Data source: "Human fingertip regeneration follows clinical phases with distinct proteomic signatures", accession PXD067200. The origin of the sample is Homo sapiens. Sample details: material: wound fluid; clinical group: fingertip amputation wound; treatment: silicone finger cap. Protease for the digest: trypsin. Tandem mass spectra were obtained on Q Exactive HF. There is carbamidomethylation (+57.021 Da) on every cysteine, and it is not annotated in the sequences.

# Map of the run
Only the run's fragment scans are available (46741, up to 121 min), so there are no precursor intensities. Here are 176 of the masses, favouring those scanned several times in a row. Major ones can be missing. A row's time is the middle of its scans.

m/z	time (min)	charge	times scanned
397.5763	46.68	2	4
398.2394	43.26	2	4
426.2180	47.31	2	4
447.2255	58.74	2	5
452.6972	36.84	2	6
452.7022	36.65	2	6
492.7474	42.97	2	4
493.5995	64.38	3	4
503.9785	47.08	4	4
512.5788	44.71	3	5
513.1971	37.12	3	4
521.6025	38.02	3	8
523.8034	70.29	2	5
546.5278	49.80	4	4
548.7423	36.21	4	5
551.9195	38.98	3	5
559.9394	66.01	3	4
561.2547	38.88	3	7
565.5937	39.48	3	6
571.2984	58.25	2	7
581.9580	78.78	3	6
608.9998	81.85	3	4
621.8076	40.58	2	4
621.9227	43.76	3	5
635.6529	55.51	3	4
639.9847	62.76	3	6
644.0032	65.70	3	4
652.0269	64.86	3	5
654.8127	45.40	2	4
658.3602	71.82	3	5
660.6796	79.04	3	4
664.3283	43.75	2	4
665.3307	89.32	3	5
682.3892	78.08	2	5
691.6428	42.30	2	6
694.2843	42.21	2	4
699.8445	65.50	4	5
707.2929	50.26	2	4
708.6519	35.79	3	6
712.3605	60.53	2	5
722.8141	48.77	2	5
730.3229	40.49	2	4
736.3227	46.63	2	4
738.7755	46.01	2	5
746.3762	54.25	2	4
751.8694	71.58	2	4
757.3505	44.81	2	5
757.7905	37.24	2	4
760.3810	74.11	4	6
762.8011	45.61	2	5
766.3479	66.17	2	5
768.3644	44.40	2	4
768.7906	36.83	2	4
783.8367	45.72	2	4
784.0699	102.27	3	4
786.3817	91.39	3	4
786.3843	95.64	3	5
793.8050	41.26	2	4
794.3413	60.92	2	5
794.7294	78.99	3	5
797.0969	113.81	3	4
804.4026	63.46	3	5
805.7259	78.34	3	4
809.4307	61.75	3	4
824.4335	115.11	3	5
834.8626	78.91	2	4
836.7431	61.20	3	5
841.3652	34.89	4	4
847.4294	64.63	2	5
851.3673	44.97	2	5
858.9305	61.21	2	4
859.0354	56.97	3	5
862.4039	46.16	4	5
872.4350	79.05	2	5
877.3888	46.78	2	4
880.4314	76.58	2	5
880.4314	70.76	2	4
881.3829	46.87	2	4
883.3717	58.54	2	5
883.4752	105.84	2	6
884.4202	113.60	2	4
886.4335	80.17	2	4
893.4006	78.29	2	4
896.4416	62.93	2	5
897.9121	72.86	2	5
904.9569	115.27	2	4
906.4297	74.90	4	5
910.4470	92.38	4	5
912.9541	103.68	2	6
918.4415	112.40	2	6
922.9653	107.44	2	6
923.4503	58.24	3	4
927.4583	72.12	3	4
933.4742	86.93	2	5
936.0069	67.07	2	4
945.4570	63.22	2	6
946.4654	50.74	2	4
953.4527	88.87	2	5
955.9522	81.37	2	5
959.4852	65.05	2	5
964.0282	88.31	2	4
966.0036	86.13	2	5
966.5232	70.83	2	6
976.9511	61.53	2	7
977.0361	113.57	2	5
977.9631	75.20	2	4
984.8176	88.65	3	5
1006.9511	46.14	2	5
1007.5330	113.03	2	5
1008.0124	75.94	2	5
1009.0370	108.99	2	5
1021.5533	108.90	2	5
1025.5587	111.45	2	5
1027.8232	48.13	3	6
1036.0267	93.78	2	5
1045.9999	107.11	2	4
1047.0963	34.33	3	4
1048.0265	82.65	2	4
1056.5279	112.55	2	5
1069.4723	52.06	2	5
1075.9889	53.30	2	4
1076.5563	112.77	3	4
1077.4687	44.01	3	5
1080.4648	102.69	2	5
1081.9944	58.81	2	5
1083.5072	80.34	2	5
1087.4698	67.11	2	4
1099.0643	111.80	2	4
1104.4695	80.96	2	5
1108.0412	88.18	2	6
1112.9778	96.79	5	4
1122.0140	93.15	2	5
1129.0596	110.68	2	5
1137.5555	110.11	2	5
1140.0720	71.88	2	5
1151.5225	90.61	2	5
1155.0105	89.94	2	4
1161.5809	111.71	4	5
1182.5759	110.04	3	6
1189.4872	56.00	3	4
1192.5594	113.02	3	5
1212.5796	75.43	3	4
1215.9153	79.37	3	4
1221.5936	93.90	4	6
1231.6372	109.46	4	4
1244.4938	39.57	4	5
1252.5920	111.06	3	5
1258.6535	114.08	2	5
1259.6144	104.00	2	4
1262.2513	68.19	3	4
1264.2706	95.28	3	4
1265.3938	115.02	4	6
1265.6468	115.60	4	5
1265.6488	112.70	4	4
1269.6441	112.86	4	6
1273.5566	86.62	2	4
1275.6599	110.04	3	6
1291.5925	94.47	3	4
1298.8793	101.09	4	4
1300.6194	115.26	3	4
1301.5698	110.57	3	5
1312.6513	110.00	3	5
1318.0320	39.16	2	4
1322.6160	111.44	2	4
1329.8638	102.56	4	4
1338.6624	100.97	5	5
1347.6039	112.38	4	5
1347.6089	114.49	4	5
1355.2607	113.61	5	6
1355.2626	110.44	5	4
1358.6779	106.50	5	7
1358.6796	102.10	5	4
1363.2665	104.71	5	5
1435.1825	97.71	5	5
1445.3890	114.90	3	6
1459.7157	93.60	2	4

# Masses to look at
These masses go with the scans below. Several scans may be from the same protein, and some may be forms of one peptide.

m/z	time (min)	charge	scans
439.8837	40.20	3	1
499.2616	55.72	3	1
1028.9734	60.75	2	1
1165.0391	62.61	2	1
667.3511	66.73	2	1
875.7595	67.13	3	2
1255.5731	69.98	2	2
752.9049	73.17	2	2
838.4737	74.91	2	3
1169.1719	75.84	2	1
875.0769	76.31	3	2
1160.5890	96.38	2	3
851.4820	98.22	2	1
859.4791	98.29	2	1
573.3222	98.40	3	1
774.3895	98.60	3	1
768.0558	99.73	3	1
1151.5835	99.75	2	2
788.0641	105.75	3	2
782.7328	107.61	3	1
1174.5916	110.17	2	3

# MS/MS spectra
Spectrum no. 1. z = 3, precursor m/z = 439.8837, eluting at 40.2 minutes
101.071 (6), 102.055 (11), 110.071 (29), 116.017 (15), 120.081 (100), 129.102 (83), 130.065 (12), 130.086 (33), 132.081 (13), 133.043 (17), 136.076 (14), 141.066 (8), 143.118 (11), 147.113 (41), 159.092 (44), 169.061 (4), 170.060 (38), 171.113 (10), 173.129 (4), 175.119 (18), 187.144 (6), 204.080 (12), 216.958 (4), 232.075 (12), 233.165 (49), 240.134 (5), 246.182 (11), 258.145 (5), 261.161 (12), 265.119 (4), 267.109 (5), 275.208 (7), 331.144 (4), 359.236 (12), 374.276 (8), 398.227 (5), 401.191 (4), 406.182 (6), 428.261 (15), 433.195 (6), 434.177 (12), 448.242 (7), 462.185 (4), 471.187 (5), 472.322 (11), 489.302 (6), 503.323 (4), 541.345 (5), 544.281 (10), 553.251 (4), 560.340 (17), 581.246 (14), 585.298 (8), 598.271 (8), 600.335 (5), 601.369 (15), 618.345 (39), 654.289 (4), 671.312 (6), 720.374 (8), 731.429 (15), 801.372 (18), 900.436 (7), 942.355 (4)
Explained peaks: 147.113 -> y1 | 246.182 -> y2 | 503.323 -> y5 | 560.340 -> y6 | 720.374 -> y7 | 598.271 -> b5 | 129.102 -> y1-H2O | 130.086 -> y1-NH3 | 169.061 -> b2-NH3 | 433.195 -> b4-H2O | 434.177 -> b4-NH3 | 581.246 -> b5-NH3 | 942.355 -> b9-NH3 | 471.187 -> b9-H2O++ | 101.071 -> a1 | 240.134 -> GSL-H2O internal | 258.145 -> GSL internal | 110.071 -> H immonium | 120.081 -> F immonium | 133.043 -> C(cam) immonium
Possible sequences:
  QGQHFCGGSLVK (prob. 90%)

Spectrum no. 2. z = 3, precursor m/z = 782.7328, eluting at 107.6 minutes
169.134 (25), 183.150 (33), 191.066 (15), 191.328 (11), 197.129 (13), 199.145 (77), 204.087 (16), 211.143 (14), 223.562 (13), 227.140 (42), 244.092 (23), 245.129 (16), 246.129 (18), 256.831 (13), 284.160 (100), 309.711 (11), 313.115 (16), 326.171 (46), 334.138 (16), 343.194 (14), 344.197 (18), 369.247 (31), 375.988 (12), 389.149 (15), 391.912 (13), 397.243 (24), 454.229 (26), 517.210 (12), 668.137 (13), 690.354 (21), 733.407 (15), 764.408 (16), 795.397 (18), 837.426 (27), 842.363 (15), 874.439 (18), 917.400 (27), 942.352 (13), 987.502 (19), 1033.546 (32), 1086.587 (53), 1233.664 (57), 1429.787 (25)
Explained peaks: 191.066 -> y2 | 917.400 -> y8 | 227.140 -> b2 | 284.160 -> b3 | 397.243 -> b4 | 874.439 -> b8 | 1086.587 -> b10 | 1233.664 -> b11 | 1429.787 -> b13 | 199.145 -> a2 | 369.247 -> a4 | 169.134 -> PV-CO internal | 183.150 -> LP-CO internal | 197.129 -> PV internal | 211.143 -> LP internal | 244.092 -> EN internal | 245.129 -> FP internal | 326.171 -> PID internal | 344.197 -> VFP internal | 389.149 -> CID internal | 454.229 -> LPEN internal | 517.210 -> IDQC internal | 690.354 -> PENHIV internal
Possible sequences:
  (+26)-SLGLPENHIVFPVPIDQCIDG (prob. 40%)

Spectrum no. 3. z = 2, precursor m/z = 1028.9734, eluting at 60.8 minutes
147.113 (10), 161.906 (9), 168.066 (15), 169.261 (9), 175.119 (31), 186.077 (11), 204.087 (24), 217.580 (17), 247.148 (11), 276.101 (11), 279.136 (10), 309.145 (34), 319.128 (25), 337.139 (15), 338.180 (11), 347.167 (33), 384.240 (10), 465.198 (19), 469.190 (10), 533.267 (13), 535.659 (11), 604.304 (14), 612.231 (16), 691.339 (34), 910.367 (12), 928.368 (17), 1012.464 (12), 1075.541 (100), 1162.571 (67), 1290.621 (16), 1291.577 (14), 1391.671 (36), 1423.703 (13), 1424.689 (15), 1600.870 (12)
Explained peaks: 175.119 -> y1 | 347.167 -> y3 | 533.267 -> y5 | 604.304 -> y6 | 691.339 -> y7 | 1075.541 -> y11 | 1162.571 -> y12 | 1290.621 -> y13 | 1391.671 -> y14 | 276.101 -> QM(ox) internal
Possible sequences:
  CDIQM(ox)TQSPSSLSASVGDR via the M+2 peak (prob. 90%)

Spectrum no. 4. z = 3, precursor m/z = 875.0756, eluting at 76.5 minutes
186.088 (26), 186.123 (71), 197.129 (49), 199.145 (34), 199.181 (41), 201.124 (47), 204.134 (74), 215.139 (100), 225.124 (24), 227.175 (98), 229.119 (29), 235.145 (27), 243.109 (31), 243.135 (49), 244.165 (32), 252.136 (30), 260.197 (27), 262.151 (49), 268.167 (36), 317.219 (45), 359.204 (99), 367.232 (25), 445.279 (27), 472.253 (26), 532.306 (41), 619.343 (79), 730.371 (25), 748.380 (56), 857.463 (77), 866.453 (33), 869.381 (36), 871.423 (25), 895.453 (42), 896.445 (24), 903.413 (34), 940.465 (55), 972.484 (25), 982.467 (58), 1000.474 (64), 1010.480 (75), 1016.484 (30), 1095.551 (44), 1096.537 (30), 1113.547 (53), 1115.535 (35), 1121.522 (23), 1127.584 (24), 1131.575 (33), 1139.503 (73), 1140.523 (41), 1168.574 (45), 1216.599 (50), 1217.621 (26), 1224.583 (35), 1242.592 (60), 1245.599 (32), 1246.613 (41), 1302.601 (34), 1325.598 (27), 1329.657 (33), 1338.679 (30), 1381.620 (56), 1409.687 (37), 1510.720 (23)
Explained peaks: 260.197 -> y2 | 317.219 -> y3 | 445.279 -> y5 | 532.306 -> y6 | 619.343 -> y7 | 748.380 -> y8 | 895.453 -> y9 | 1010.480 -> y10 | 1139.503 -> y11 | 1381.620 -> y14 | 243.135 -> b2 | 1000.474 -> b8 | 1113.547 -> b9 | 1242.592 -> b10 | 730.371 -> y8-H2O | 1121.522 -> y11-H2O | 225.124 -> b2-H2O | 869.381 -> b7-H2O | 982.467 -> b8-H2O | 1095.551 -> b9-H2O | 1096.537 -> b9-NH3 | 1224.583 -> b10-H2O | 215.139 -> a2 | 972.484 -> a8 | 186.088 -> GQ internal | 186.123 -> GK internal | 199.181 -> LL-CO internal | 227.175 -> LL internal | 243.109 -> GGQ internal
Possible sequences:
  EIETYHNLLEGGQEDFESSGAGKI (prob. 99%)

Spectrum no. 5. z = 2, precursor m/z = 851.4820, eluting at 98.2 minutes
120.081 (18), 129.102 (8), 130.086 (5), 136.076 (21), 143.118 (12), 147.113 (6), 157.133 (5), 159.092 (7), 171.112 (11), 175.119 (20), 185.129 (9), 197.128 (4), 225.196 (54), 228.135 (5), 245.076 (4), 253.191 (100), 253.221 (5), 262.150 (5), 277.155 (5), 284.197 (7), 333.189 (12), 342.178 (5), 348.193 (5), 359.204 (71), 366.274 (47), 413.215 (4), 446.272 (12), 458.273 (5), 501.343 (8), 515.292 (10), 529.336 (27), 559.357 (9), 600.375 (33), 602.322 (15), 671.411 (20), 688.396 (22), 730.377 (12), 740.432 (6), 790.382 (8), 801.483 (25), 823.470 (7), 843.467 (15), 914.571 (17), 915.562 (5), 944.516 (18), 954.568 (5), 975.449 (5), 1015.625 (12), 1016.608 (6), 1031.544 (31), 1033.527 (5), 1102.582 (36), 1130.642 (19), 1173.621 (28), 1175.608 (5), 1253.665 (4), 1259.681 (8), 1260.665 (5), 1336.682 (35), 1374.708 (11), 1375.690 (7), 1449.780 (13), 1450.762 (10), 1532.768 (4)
Explained peaks: 175.119 -> y1 | 262.150 -> y2 | 359.204 -> y3 | 458.273 -> y4 | 515.292 -> y5 | 602.322 -> y6 | 730.377 -> y7 | 843.467 -> y8 | 944.516 -> y9 | 1031.544 -> y10 | 1102.582 -> y11 | 1173.621 -> y12 | 1336.682 -> y13 | 1449.780 -> y14 | 253.191 -> b2 | 366.274 -> b3 | 529.336 -> b4 | 600.375 -> b5 | 671.411 -> b6 | 342.178 -> y3-NH3 | 740.432 -> b7-H2O | 954.568 -> b9-H2O | 225.196 -> a2 | 501.343 -> a4 | 197.128 -> VP internal | 277.155 -> IY internal | 348.193 -> IYA internal | 136.076 -> Y immonium
Possible sequences:
  (+26)-LLIYAASTLQSGVPSR (prob. 90%)

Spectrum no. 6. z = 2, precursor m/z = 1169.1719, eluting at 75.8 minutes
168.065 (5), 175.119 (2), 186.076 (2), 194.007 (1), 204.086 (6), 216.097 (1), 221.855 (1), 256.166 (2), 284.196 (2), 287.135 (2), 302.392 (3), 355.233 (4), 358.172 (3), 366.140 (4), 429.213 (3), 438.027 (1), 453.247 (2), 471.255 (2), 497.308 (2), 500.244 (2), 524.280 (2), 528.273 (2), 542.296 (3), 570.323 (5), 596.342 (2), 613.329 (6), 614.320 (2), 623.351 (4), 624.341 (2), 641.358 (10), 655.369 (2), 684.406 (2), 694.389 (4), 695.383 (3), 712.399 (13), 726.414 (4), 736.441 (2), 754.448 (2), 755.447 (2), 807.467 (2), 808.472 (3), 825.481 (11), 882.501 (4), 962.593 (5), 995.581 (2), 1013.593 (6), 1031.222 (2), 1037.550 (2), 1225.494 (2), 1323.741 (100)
Explained peaks: -
Possible sequences: unidentified

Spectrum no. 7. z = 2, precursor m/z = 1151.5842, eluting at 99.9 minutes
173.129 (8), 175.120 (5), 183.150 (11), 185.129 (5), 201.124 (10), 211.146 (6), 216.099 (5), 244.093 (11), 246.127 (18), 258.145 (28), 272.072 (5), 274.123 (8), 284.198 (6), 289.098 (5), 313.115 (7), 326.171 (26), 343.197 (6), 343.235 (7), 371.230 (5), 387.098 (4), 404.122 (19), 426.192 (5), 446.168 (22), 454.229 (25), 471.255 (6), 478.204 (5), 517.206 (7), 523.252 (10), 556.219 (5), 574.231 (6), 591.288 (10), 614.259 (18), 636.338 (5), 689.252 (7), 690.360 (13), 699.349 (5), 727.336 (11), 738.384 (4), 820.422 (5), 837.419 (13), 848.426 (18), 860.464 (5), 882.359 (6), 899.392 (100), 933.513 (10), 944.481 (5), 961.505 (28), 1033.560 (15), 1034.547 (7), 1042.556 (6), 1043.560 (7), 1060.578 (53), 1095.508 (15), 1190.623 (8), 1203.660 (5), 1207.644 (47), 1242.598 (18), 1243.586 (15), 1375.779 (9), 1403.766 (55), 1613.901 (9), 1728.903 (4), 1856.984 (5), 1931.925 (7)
Explained peaks: 446.168 -> y4 | 574.231 -> y5 | 689.252 -> y6 | 899.392 -> y8 | 1095.508 -> y10 | 1242.598 -> y11 | 1931.925 -> y17 | 201.124 -> b2 | 258.145 -> b3 | 371.230 -> b4 | 848.426 -> b8 | 961.505 -> b9 | 1060.578 -> b10 | 1207.644 -> b11 | 1403.766 -> b13 | 1613.901 -> b15 | 1728.903 -> b16 | 1856.984 -> b17 | 556.219 -> y5-H2O | 882.359 -> y8-NH3 | 944.481 -> b9-NH3 | 1042.556 -> b10-H2O | 1043.560 -> b10-NH3 | 1190.623 -> b11-NH3 | 173.129 -> a2 | 343.235 -> a4 | 933.513 -> a9 | 1375.779 -> a13 | 183.150 -> LP-CO internal | 211.146 -> LP internal | 216.099 -> EN-CO internal | 244.093 -> EN internal | 246.127 -> CI-CO internal | 274.123 -> CI internal | 284.198 -> LGL internal | 289.098 -> QC internal | 326.171 -> PID internal | 404.122 -> DQC internal | 454.229 -> LPEN internal | 478.204 -> PENH internal | 517.206 -> IDQC internal | 591.288 -> PENHI internal | 614.259 -> PIDQC internal | 690.360 -> PENHIV internal
Possible sequences:
  SLGLPENHIVFPVPIDQCID(-h2o)G (prob. 85%)

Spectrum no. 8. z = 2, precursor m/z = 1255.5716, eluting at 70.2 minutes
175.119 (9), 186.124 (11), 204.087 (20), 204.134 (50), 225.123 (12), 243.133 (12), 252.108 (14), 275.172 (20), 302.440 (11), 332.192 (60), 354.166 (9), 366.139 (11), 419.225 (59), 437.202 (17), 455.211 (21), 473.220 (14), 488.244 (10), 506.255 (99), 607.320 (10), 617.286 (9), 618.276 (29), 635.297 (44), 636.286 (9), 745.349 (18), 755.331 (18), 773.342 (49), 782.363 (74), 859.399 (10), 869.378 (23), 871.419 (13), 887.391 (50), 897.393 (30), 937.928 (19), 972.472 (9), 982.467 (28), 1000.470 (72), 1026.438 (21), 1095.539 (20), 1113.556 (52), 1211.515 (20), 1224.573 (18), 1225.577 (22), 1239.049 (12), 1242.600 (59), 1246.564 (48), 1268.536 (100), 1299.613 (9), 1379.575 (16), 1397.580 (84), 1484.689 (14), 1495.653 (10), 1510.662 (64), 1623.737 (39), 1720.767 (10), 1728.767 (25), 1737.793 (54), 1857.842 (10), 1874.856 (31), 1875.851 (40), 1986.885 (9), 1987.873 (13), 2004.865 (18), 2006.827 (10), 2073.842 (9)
Compared with scan 4, this peptide measures about 113.08 Da lighter. Recurring here: that scan's b2, b8, b9 and b10. Shifted by that mass: scan 4's y6 to 419.225 (y5 here), y7 to 506.255 (y6 here), y8 to 635.297 (y7 here), y9 to 782.363 (y8 here), y10 to 897.393 (y9 here).
Explained peaks: 204.134 -> y2 | 275.172 -> y3 | 332.192 -> y4 | 419.225 -> y5 | 506.255 -> y6 | 635.297 -> y7 | 782.363 -> y8 | 897.393 -> y9 | 1026.438 -> y10 | 1211.515 -> y12 | 1268.536 -> y13 | 1397.580 -> y14 | 1510.662 -> y15 | 1623.737 -> y16 | 1737.793 -> y17 | 1874.856 -> y18 | 937.928 -> y18++ | 243.133 -> b2 | 473.220 -> b4 | 636.286 -> b5 | 773.342 -> b6 | 887.391 -> b7 | 1000.470 -> b8 | 1113.556 -> b9 | 1242.600 -> b10 | 1299.613 -> b11 | 1484.689 -> b13 | 1728.767 -> b15 | 1875.851 -> b16 | 2004.865 -> b17 | 186.124 -> y2-H2O | 488.244 -> y6-H2O | 617.286 -> y7-H2O | 1379.575 -> y14-H2O | 1720.767 -> y17-NH3 | 225.123 -> b2-H2O | 354.166 -> b3-H2O | 455.211 -> b4-H2O | 618.276 -> b5-H2O | 755.331 -> b6-H2O | 869.378 -> b7-H2O | 982.467 -> b8-H2O | 1095.539 -> b9-H2O | 1224.573 -> b10-H2O | 1225.577 -> b10-NH3 | 1857.842 -> b16-H2O | 1986.885 -> b17-H2O | 1987.873 -> b17-NH3 | 745.349 -> a6 | 972.472 -> a8 | 1246.564 -> precursor-H2O++ | 252.108 -> HN internal
Possible sequences:
  EIETYHNLLEGGQEDFESSGAGK (prob. 99%)

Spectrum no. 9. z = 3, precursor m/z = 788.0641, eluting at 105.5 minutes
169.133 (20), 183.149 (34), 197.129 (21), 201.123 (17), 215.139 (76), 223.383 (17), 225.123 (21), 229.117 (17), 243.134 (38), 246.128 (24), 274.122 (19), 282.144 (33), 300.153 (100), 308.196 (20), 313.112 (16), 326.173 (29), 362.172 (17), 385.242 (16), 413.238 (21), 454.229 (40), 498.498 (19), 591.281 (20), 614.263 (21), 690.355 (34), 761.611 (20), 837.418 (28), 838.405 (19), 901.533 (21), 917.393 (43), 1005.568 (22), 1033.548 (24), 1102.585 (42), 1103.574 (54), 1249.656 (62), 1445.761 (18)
Explained peaks: 917.393 -> y8 | 243.134 -> b2 | 300.153 -> b3 | 413.238 -> b4 | 1102.585 -> b10 | 1249.656 -> b11 | 1445.761 -> b13 | 225.123 -> b2-H2O | 282.144 -> b3-H2O | 215.139 -> a2 | 385.242 -> a4 | 169.133 -> PV-CO internal | 197.129 -> PV internal | 201.123 -> ID-CO internal | 229.117 -> ID internal | 246.128 -> CI-CO internal | 274.122 -> CI internal | 454.229 -> LPEN internal | 690.355 -> PENHIV internal
Possible sequences:
  (ac)-SLGLPENHIVFPVPIDQCIDG (prob. 40%)

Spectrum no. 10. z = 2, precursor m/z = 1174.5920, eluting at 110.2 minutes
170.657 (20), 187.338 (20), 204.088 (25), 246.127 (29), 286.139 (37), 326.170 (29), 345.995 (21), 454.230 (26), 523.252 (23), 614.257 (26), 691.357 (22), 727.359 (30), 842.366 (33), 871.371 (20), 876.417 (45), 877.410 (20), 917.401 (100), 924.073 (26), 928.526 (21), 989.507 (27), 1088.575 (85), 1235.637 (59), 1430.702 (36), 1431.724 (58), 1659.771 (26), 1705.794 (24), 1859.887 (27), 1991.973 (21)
Explained peaks: 917.401 -> y8 | 286.139 -> b3 | 876.417 -> b8 | 989.507 -> b9 | 1088.575 -> b10 | 1235.637 -> b11 | 326.170 -> PID internal | 454.230 -> LPEN internal | 614.257 -> PIDQC internal
Possible sequences:
  (fo)-SLGLPENHIVFPVPIDQCIDG (prob. 30%)
  S(fo)LGLPENHIVFPVPIDQCIDG (prob. 5%)
Too few site-determining ions to place the modification firmly.

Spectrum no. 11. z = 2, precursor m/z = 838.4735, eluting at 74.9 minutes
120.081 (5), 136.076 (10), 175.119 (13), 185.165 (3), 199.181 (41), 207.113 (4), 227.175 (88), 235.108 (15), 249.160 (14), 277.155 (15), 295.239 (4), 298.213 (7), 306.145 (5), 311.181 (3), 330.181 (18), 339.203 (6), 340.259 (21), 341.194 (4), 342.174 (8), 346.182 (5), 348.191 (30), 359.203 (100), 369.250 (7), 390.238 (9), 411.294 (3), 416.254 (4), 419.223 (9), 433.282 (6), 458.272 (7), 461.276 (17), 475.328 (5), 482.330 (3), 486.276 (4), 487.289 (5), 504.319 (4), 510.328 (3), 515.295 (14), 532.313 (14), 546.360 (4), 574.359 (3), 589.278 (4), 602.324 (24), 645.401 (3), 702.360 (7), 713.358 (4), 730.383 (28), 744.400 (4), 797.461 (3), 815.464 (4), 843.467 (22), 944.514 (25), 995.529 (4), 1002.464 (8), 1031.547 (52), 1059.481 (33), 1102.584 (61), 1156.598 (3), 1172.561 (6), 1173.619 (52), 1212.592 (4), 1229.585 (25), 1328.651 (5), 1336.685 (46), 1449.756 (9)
Relative to scan 5, the neutral mass is about 26.02 Da lighter. Shared peaks include that scan's y7, y8, y9, y10, y11, y12, y13 and y14. Shifted by that mass: that scan's b2 to 227.175, b3 to 340.259, b5 to 574.359, b6 to 645.401.
Explained peaks: 175.119 -> y1 | 359.203 -> y3 | 458.272 -> y4 | 515.295 -> y5 | 602.324 -> y6 | 730.383 -> y7 | 843.467 -> y8 | 944.514 -> y9 | 1031.547 -> y10 | 1102.584 -> y11 | 1173.619 -> y12 | 1336.685 -> y13 | 1449.756 -> y14 | 227.175 -> b2 | 340.259 -> b3 | 574.359 -> b5 | 645.401 -> b6 | 341.194 -> y3-H2O | 342.174 -> y3-NH3 | 713.358 -> y7-NH3 | 1156.598 -> y12-NH3 | 815.464 -> b8-H2O | 199.181 -> a2 | 546.360 -> a5 | 249.160 -> IY-CO internal | 277.155 -> IY internal | 306.145 -> YAA internal | 390.238 -> LIY internal | 461.276 -> LIYA internal | 136.076 -> Y immonium
Possible sequences:
  LLIYAASTLQSGVPSR (prob. 99%)
Looks chimeric with: FSLVGIGGQDLNEGNR (2+), giving 235.108 -> b2 | 346.182 -> y3 | 348.191 -> b3 | 1002.464 -> y9 | 1059.481 -> y10 | 1172.561 -> y11 | 1229.585 -> y12 | 1328.651 -> y13

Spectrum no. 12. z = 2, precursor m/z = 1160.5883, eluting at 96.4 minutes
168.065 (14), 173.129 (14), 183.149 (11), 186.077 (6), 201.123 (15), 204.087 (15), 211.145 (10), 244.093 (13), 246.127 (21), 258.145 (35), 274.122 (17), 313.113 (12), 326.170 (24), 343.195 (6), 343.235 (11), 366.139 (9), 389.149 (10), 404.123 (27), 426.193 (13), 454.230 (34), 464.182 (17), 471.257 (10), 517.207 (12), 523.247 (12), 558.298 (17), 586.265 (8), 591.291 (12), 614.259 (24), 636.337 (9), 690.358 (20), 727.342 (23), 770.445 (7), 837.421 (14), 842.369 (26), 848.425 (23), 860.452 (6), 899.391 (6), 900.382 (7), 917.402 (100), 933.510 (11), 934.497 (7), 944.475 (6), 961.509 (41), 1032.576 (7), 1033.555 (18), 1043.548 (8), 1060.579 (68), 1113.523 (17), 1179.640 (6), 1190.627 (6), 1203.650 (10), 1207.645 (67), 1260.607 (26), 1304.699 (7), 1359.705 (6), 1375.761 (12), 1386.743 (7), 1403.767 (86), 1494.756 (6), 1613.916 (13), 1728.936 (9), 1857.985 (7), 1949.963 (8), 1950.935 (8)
Compared with scan 7, this peptide measures about 18.01 Da heavier. The peaks in common include scan 7's b3, b8, b9, b10, b11, b13, b15 and b16. Moved by the same mass: scan 7's y4 to 464.182, y8 to 917.402, y10 to 1113.523.
Explained peaks: 464.182 -> y4 | 917.402 -> y8 | 1113.523 -> y10 | 201.123 -> b2 | 258.145 -> b3 | 848.425 -> b8 | 961.509 -> b9 | 1060.579 -> b10 | 1207.645 -> b11 | 1304.699 -> b12 | 1403.767 -> b13 | 1613.916 -> b15 | 1728.936 -> b16 | 899.391 -> y8-H2O | 900.382 -> y8-NH3 | 944.475 -> b9-NH3 | 1043.548 -> b10-NH3 | 1190.627 -> b11-NH3 | 1386.743 -> b13-NH3 | 173.129 -> a2 | 933.510 -> a9 | 183.149 -> LP-CO internal | 211.145 -> LP internal | 244.093 -> EN internal | 246.127 -> CI-CO internal | 274.122 -> CI internal | 326.170 -> PID internal | 389.149 -> CID internal | 404.123 -> DQC internal | 454.230 -> LPEN internal | 517.207 -> IDQC internal | 591.291 -> PENHI internal | 614.259 -> PIDQC internal | 690.358 -> PENHIV internal | 727.342 -> PIDQCI internal
Possible sequences:
  SLGLPENHIVFPVPIDQCIDG (prob. 99%)

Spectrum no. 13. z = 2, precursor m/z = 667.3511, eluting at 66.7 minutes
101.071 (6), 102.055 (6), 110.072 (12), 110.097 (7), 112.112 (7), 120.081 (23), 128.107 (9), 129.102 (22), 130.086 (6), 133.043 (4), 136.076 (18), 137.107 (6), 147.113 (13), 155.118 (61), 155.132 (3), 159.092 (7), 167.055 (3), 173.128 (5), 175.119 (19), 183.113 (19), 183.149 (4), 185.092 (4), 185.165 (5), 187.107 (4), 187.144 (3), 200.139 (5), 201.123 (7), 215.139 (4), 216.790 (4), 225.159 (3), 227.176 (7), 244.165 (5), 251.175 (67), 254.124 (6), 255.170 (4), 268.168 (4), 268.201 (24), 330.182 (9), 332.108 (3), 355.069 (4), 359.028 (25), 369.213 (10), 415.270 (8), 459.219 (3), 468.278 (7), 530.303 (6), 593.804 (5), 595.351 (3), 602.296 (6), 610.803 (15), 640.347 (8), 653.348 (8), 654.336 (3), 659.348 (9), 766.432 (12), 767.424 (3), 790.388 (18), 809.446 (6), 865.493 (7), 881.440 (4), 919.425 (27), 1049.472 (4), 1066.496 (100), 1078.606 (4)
Explained peaks: 175.119 -> y1 | 530.303 -> y4 | 659.348 -> y5 | 330.182 -> y5++ | 790.388 -> y6 | 919.425 -> y7 | 1066.496 -> y8 | 268.201 -> b2 | 415.270 -> b3 | 1049.472 -> y8-NH3 | 251.175 -> b2-NH3 | 112.112 -> a1 | 101.071 -> Q immonium | 102.055 -> E immonium | 120.081 -> F immonium
Possible sequences:
  (+26)-IKFEMEQNLR (prob. 45%)

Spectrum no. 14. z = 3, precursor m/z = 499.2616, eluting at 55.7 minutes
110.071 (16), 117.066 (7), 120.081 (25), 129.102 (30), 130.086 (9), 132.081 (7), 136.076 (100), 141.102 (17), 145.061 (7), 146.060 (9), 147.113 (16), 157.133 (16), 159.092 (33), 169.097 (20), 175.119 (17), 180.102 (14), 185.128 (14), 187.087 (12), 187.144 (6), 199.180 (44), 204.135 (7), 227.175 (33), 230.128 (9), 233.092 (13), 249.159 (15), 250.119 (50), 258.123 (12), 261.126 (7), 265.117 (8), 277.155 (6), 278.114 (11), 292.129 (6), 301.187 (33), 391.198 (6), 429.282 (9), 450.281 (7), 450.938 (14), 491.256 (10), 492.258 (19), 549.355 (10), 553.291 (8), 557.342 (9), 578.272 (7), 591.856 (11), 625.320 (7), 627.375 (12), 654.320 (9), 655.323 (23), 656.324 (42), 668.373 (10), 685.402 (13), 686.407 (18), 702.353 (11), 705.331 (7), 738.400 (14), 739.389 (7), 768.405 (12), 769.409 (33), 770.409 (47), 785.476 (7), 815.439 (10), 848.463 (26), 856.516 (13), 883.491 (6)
Explained peaks: 147.113 -> y1 | 204.135 -> y2 | 301.187 -> y3 | 429.282 -> y4 | 557.342 -> y5 | 685.402 -> y6 | 848.463 -> y7 | 553.291 -> y9++ | 278.114 -> b2 | 391.198 -> b3 | 129.102 -> y1-H2O | 130.086 -> y1-NH3 | 668.373 -> y6-NH3 | 250.119 -> a2 | 136.076 -> Y immonium | 159.092 -> W immonium
Possible sequences:
  NYLAWYQQKPGK (prob. 99%)

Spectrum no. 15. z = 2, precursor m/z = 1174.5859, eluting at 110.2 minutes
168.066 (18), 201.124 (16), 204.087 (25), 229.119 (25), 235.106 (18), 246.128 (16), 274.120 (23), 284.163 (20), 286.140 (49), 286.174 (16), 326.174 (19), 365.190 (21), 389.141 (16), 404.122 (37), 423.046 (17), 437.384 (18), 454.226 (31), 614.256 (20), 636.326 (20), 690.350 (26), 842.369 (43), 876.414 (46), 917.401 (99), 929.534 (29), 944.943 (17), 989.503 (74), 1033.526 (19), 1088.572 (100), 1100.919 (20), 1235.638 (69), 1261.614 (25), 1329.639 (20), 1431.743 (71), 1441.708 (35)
Explained peaks: 917.401 -> y8 | 229.119 -> b2 | 286.140 -> b3 | 876.414 -> b8 | 989.503 -> b9 | 1088.572 -> b10 | 1235.638 -> b11 | 201.124 -> a2 | 246.128 -> CI-CO internal | 274.120 -> CI internal | 365.190 -> NHI internal | 404.122 -> DQC internal | 454.226 -> LPEN internal | 614.256 -> PIDQC internal | 690.350 -> PENHIV internal
Possible sequences:
  (fo)-SLGLPENHIVFPVPIDQCIDG (prob. 35%)
  S(fo)LGLPENHIVFPVPIDQCIDG (prob. 5%)
Too few site-determining ions to place the modification firmly.

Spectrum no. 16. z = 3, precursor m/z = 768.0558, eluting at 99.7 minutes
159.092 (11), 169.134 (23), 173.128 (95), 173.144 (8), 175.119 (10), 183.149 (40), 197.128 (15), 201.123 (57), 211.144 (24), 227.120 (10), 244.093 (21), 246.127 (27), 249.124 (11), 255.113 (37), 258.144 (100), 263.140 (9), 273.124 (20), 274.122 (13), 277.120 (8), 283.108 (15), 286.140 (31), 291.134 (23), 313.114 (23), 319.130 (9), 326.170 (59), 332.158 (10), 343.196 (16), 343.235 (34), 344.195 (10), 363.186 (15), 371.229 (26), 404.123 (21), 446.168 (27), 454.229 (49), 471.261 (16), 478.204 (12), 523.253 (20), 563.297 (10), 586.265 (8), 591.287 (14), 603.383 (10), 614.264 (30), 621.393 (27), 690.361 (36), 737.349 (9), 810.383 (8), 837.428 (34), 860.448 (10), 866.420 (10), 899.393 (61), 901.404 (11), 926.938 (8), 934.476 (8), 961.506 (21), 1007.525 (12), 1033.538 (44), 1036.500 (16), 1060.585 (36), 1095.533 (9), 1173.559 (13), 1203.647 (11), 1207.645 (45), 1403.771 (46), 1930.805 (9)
Explained peaks: 286.140 -> y3 | 446.168 -> y4 | 899.393 -> y8 | 201.123 -> b2 | 258.144 -> b3 | 371.229 -> b4 | 961.506 -> b9 | 1060.585 -> b10 | 1207.645 -> b11 | 1403.771 -> b13 | 173.128 -> a2 | 343.235 -> a4 | 326.170 -> PID internal | 344.195 -> VFP internal | 404.123 -> DQC internal | 454.229 -> LPEN internal | 478.204 -> PENH internal | 591.287 -> PENHI internal | 614.264 -> PIDQC internal | 690.361 -> PENHIV internal
Possible sequences:
  SLGLPENHIVFPVPIDQCID(-h2o)G (prob. 35%)

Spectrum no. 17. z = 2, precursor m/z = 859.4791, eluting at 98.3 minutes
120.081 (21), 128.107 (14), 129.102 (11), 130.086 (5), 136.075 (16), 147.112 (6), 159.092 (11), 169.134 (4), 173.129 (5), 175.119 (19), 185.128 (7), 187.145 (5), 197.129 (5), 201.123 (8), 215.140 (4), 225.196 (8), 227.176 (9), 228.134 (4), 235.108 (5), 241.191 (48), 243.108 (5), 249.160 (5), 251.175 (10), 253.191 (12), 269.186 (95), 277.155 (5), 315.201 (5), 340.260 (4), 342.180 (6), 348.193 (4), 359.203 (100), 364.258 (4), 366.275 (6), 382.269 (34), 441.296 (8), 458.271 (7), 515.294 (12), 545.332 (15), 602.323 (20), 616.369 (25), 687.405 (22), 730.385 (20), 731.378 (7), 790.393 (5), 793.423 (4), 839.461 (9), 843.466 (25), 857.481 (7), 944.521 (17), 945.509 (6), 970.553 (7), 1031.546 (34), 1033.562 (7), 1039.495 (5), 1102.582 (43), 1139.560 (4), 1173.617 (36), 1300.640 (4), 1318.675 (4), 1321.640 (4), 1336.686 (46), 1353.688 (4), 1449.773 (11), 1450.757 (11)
Against scan 11, the neutral mass is about 42.01 Da heavier. Recurring here: scan 11's y7, y8, y9, y10, y11, y12, y13 and y14. Moved by the same mass: scan 11's b2 to 269.186, b3 to 382.269, b5 to 616.369, b6 to 687.405.
Explained peaks: 175.119 -> y1 | 359.203 -> y3 | 458.271 -> y4 | 515.294 -> y5 | 602.323 -> y6 | 730.385 -> y7 | 843.466 -> y8 | 944.521 -> y9 | 1031.546 -> y10 | 1102.582 -> y11 | 1173.617 -> y12 | 1336.686 -> y13 | 1449.773 -> y14 | 269.186 -> b2 | 382.269 -> b3 | 545.332 -> b4 | 616.369 -> b5 | 687.405 -> b6 | 342.180 -> y3-NH3 | 1318.675 -> y13-H2O | 251.175 -> b2-H2O | 364.258 -> b3-H2O | 857.481 -> b8-H2O | 970.553 -> b9-H2O | 128.107 -> a1 | 241.191 -> a2 | 169.134 -> VP-CO internal | 187.145 -> TL-CO internal | 197.129 -> VP internal | 215.140 -> TL internal | 227.176 -> LI internal | 235.108 -> YA internal | 249.160 -> IY-CO internal | 277.155 -> IY internal | 348.193 -> IYA internal | 136.075 -> Y immonium
Possible sequences:
  (ac)-LLIYAASTLQSGVPSR (prob. 80%)

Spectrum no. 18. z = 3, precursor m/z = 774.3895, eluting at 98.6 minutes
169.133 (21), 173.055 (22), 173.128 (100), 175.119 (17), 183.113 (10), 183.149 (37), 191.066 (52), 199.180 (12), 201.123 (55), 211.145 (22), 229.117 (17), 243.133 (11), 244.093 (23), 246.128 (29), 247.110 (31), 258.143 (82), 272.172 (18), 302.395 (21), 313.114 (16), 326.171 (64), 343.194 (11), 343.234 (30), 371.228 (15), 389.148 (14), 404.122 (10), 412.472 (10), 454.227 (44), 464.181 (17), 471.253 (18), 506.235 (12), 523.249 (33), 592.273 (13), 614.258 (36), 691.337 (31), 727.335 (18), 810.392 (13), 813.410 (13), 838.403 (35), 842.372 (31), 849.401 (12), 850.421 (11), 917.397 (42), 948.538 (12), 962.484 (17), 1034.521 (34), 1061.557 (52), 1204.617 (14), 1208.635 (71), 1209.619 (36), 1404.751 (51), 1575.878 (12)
Against scan 12, this peptide measures about 0.98 Da heavier. Shared peaks include that scan's b2, b3, y4 and y8. Shifted by that mass: that scan's b8 to 849.401, b9 to 962.484, b10 to 1061.557, b11 to 1208.635, b13 to 1404.751.
Explained peaks: 191.066 -> y2 | 464.181 -> y4 | 917.397 -> y8 | 201.123 -> b2 | 258.143 -> b3 | 371.228 -> b4 | 849.401 -> b8 | 962.484 -> b9 | 1061.557 -> b10 | 1208.635 -> b11 | 1404.751 -> b13 | 173.055 -> y2-H2O | 183.113 -> b2-H2O | 173.128 -> a2 | 343.234 -> a4 | 183.149 -> LP-CO internal | 211.145 -> LP internal | 229.117 -> ID internal | 244.093 -> DQ internal | 326.171 -> PID internal | 389.148 -> CID internal | 404.122 -> DQC internal | 454.227 -> PIDQ internal | 592.273 -> PEN(deam)HI internal | 614.258 -> PIDQC internal | 691.337 -> PEN(deam)HIV internal
Possible sequences:
  SLGLPEN(deam)HIVFPVPIDQCIDG (prob. 90%)

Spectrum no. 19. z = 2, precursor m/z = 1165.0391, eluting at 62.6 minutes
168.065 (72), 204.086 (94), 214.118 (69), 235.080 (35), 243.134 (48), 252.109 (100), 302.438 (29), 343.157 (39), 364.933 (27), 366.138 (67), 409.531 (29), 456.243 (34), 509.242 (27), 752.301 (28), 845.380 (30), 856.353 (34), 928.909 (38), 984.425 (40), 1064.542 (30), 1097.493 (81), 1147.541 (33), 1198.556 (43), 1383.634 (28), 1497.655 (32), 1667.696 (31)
Explained peaks: 252.109 -> b2 | 509.242 -> b4 | 856.353 -> b7 | 984.425 -> b8 | 1097.493 -> b9 | 1198.556 -> b10 | 1383.634 -> b12 | 1497.655 -> b13 | 243.134 -> y2-H2O | 456.243 -> y4-H2O | 235.080 -> b2-NH3 | 752.301 -> b6-NH3 | 214.118 -> VN internal | 343.157 -> NVE internal
Possible sequences:
  NHKEEMSQLTGQNSGDVNVEI (prob. 90%)

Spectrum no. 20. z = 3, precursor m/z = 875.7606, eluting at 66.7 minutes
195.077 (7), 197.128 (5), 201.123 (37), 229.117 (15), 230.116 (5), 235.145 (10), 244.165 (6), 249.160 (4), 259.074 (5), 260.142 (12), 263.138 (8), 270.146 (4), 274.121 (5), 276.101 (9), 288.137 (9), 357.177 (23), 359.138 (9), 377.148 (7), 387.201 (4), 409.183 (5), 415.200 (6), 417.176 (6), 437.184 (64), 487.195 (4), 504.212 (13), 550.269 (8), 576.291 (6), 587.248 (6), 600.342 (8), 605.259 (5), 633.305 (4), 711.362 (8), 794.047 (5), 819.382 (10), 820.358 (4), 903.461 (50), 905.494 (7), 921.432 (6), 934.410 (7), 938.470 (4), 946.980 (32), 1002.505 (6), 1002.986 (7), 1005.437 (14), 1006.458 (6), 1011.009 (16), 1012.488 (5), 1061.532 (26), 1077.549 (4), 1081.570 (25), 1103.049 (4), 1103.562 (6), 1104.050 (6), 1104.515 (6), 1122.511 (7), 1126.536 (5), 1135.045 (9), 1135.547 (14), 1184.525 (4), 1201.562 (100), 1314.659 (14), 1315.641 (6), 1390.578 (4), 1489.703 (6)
Explained peaks: 905.494 -> y7 | 1077.549 -> y9 | 711.362 -> y13++ | 903.461 -> y17++ | 946.980 -> y18++ | 1011.009 -> y19++ | 1061.532 -> y20++ | 1135.045 -> y21++ | 229.117 -> b2 | 357.177 -> b3 | 504.212 -> b4 | 605.259 -> b5 | 820.358 -> b7 | 633.305 -> y5-NH3 | 1002.505 -> y8-H2O | 938.470 -> y18-NH3++ | 1103.049 -> y21-CH4SO++ | 1126.536 -> y21-NH3++ | 587.248 -> b5-H2O | 201.123 -> a2 | 359.138 -> QM(ox)T-H2O internal | 377.148 -> QM(ox)T internal | 1135.547 -> y21++ isotope
Possible sequences:
  DIQM(ox)TQSPSSLSASVGDRVTITCR (prob. 90%)

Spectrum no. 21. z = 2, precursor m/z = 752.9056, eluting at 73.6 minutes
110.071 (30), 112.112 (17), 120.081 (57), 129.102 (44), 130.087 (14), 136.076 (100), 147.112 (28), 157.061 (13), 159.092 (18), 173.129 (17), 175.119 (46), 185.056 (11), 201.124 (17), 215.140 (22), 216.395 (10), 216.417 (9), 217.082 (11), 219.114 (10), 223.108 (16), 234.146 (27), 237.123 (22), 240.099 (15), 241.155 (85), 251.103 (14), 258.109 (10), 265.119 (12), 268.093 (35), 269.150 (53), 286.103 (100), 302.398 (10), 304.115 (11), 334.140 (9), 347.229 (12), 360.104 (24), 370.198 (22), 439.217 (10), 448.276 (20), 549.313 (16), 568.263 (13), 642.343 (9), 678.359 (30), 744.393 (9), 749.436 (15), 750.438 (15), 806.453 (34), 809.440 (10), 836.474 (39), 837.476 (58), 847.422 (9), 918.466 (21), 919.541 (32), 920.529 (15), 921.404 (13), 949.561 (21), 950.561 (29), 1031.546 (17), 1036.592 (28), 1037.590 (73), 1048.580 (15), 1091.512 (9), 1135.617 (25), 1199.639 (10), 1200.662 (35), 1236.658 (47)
Explained peaks: 175.119 -> y1 | 549.313 -> y4 | 678.359 -> y5 | 806.453 -> y6 | 919.541 -> y7 | 1048.580 -> y8 | 1135.617 -> y9 | 1236.658 -> y10 | 269.150 -> b2 | 370.198 -> b3 | 1031.546 -> y8-NH3 | 439.217 -> b4-H2O | 568.263 -> b5-H2O | 809.440 -> b7-H2O | 241.155 -> a2 | 744.393 -> precursor-NH3++ | 120.081 -> F immonium
Possible sequences:
  (+26)-ELTSELKENFIR (prob. 75%)

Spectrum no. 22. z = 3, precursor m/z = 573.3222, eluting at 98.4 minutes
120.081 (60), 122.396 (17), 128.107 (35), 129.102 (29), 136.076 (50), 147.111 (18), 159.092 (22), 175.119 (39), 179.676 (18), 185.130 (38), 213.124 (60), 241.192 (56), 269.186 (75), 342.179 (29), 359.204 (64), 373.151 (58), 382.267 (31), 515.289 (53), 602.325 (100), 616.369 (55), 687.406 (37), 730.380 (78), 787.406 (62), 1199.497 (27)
Against scan 11, this peptide measures about 42.01 Da heavier. The peaks in common include scan 11's y1, y3, y5, y6 and y7. Shifted by that mass: scan 11's b2 to 269.186, b3 to 382.267, b5 to 616.369, b6 to 687.406.
Explained peaks: 175.119 -> y1 | 359.204 -> y3 | 515.289 -> y5 | 602.325 -> y6 | 730.380 -> y7 | 269.186 -> b2 | 382.267 -> b3 | 616.369 -> b5 | 687.406 -> b6 | 342.179 -> y3-NH3 | 128.107 -> a1 | 241.192 -> a2 | 136.076 -> Y immonium
Possible sequences:
  (ac)-LLIYAASTLQSGVPSR (prob. 90%)

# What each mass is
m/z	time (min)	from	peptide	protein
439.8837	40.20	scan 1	QGQHFCGGSLVK	MST1
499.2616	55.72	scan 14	NYLAWYQQKPGK	IGKV1-27
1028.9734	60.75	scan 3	CDIQM(ox)TQSPSSLSASVGDR via the M+2 peak	IGKV1-27 (or a close relative)
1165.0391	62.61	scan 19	NHKEEMSQLTGQNSGDVNVEI	KRT9 (or a close relative)
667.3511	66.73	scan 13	(+26)-IKFEMEQNLR (only a guess)	KRT9 (or a close relative), if the peptide is right
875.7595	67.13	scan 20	DIQM(ox)TQSPSSLSASVGDRVTITCR	IGKV1-27 (or a close relative)
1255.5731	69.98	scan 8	EIETYHNLLEGGQEDFESSGAGK	KRT9 (or a close relative)
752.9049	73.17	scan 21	(+26)-ELTSELKENFIR (uncertain)	LCN2, if the peptide is right
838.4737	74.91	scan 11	LLIYAASTLQSGVPSR	IGKV1-27 (or a close relative)
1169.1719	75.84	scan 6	unassigned	-
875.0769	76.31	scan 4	EIETYHNLLEGGQEDFESSGAGKI	KRT9 (or a close relative)
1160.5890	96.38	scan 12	SLGLPENHIVFPVPIDQCIDG	LCN2
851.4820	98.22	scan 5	(+26)-LLIYAASTLQSGVPSR	IGKV1-27 (or a close relative)
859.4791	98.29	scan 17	(ac)-LLIYAASTLQSGVPSR (uncertain)	IGKV1-27 (or a close relative), if the peptide is right
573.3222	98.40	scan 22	(ac)-LLIYAASTLQSGVPSR	IGKV1-27 (or a close relative)
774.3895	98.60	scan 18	SLGLPEN(deam)HIVFPVPIDQCIDG	LCN2
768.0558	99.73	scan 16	SLGLPENHIVFPVPIDQCID(-h2o)G (only a guess)	LCN2, if the peptide is right
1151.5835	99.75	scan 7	SLGLPENHIVFPVPIDQCID(-h2o)G	LCN2
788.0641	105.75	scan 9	(ac)-SLGLPENHIVFPVPIDQCIDG (only a guess)	LCN2, if the peptide is right
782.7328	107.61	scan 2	(+26)-SLGLPENHIVFPVPIDQCIDG (only a guess)	LCN2, if the peptide is right
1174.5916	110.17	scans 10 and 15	(fo)-SLGLPENHIVFPVPIDQCIDG (only a guess)	LCN2, if the peptide is right

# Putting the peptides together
- Scans 3, 5, 11, 14, 20 and 22: 4 peptides of Immunoglobulin kappa variable 1-27 (IGKV1-27, A0A075B6S5). These scans cover residues 22-46, 53-64 and 68-83 of its 117 residues. 3 of the peptides could also come from a close relative. Scan 17 may belong here too.
- Scans 4, 8 and 19: 3 peptides of Keratin, type I cytoskeletal 9 (KRT9, P35527). These scans cover residues 291-311 and 450-473 of its 623 residues. Scan 13 may belong here too.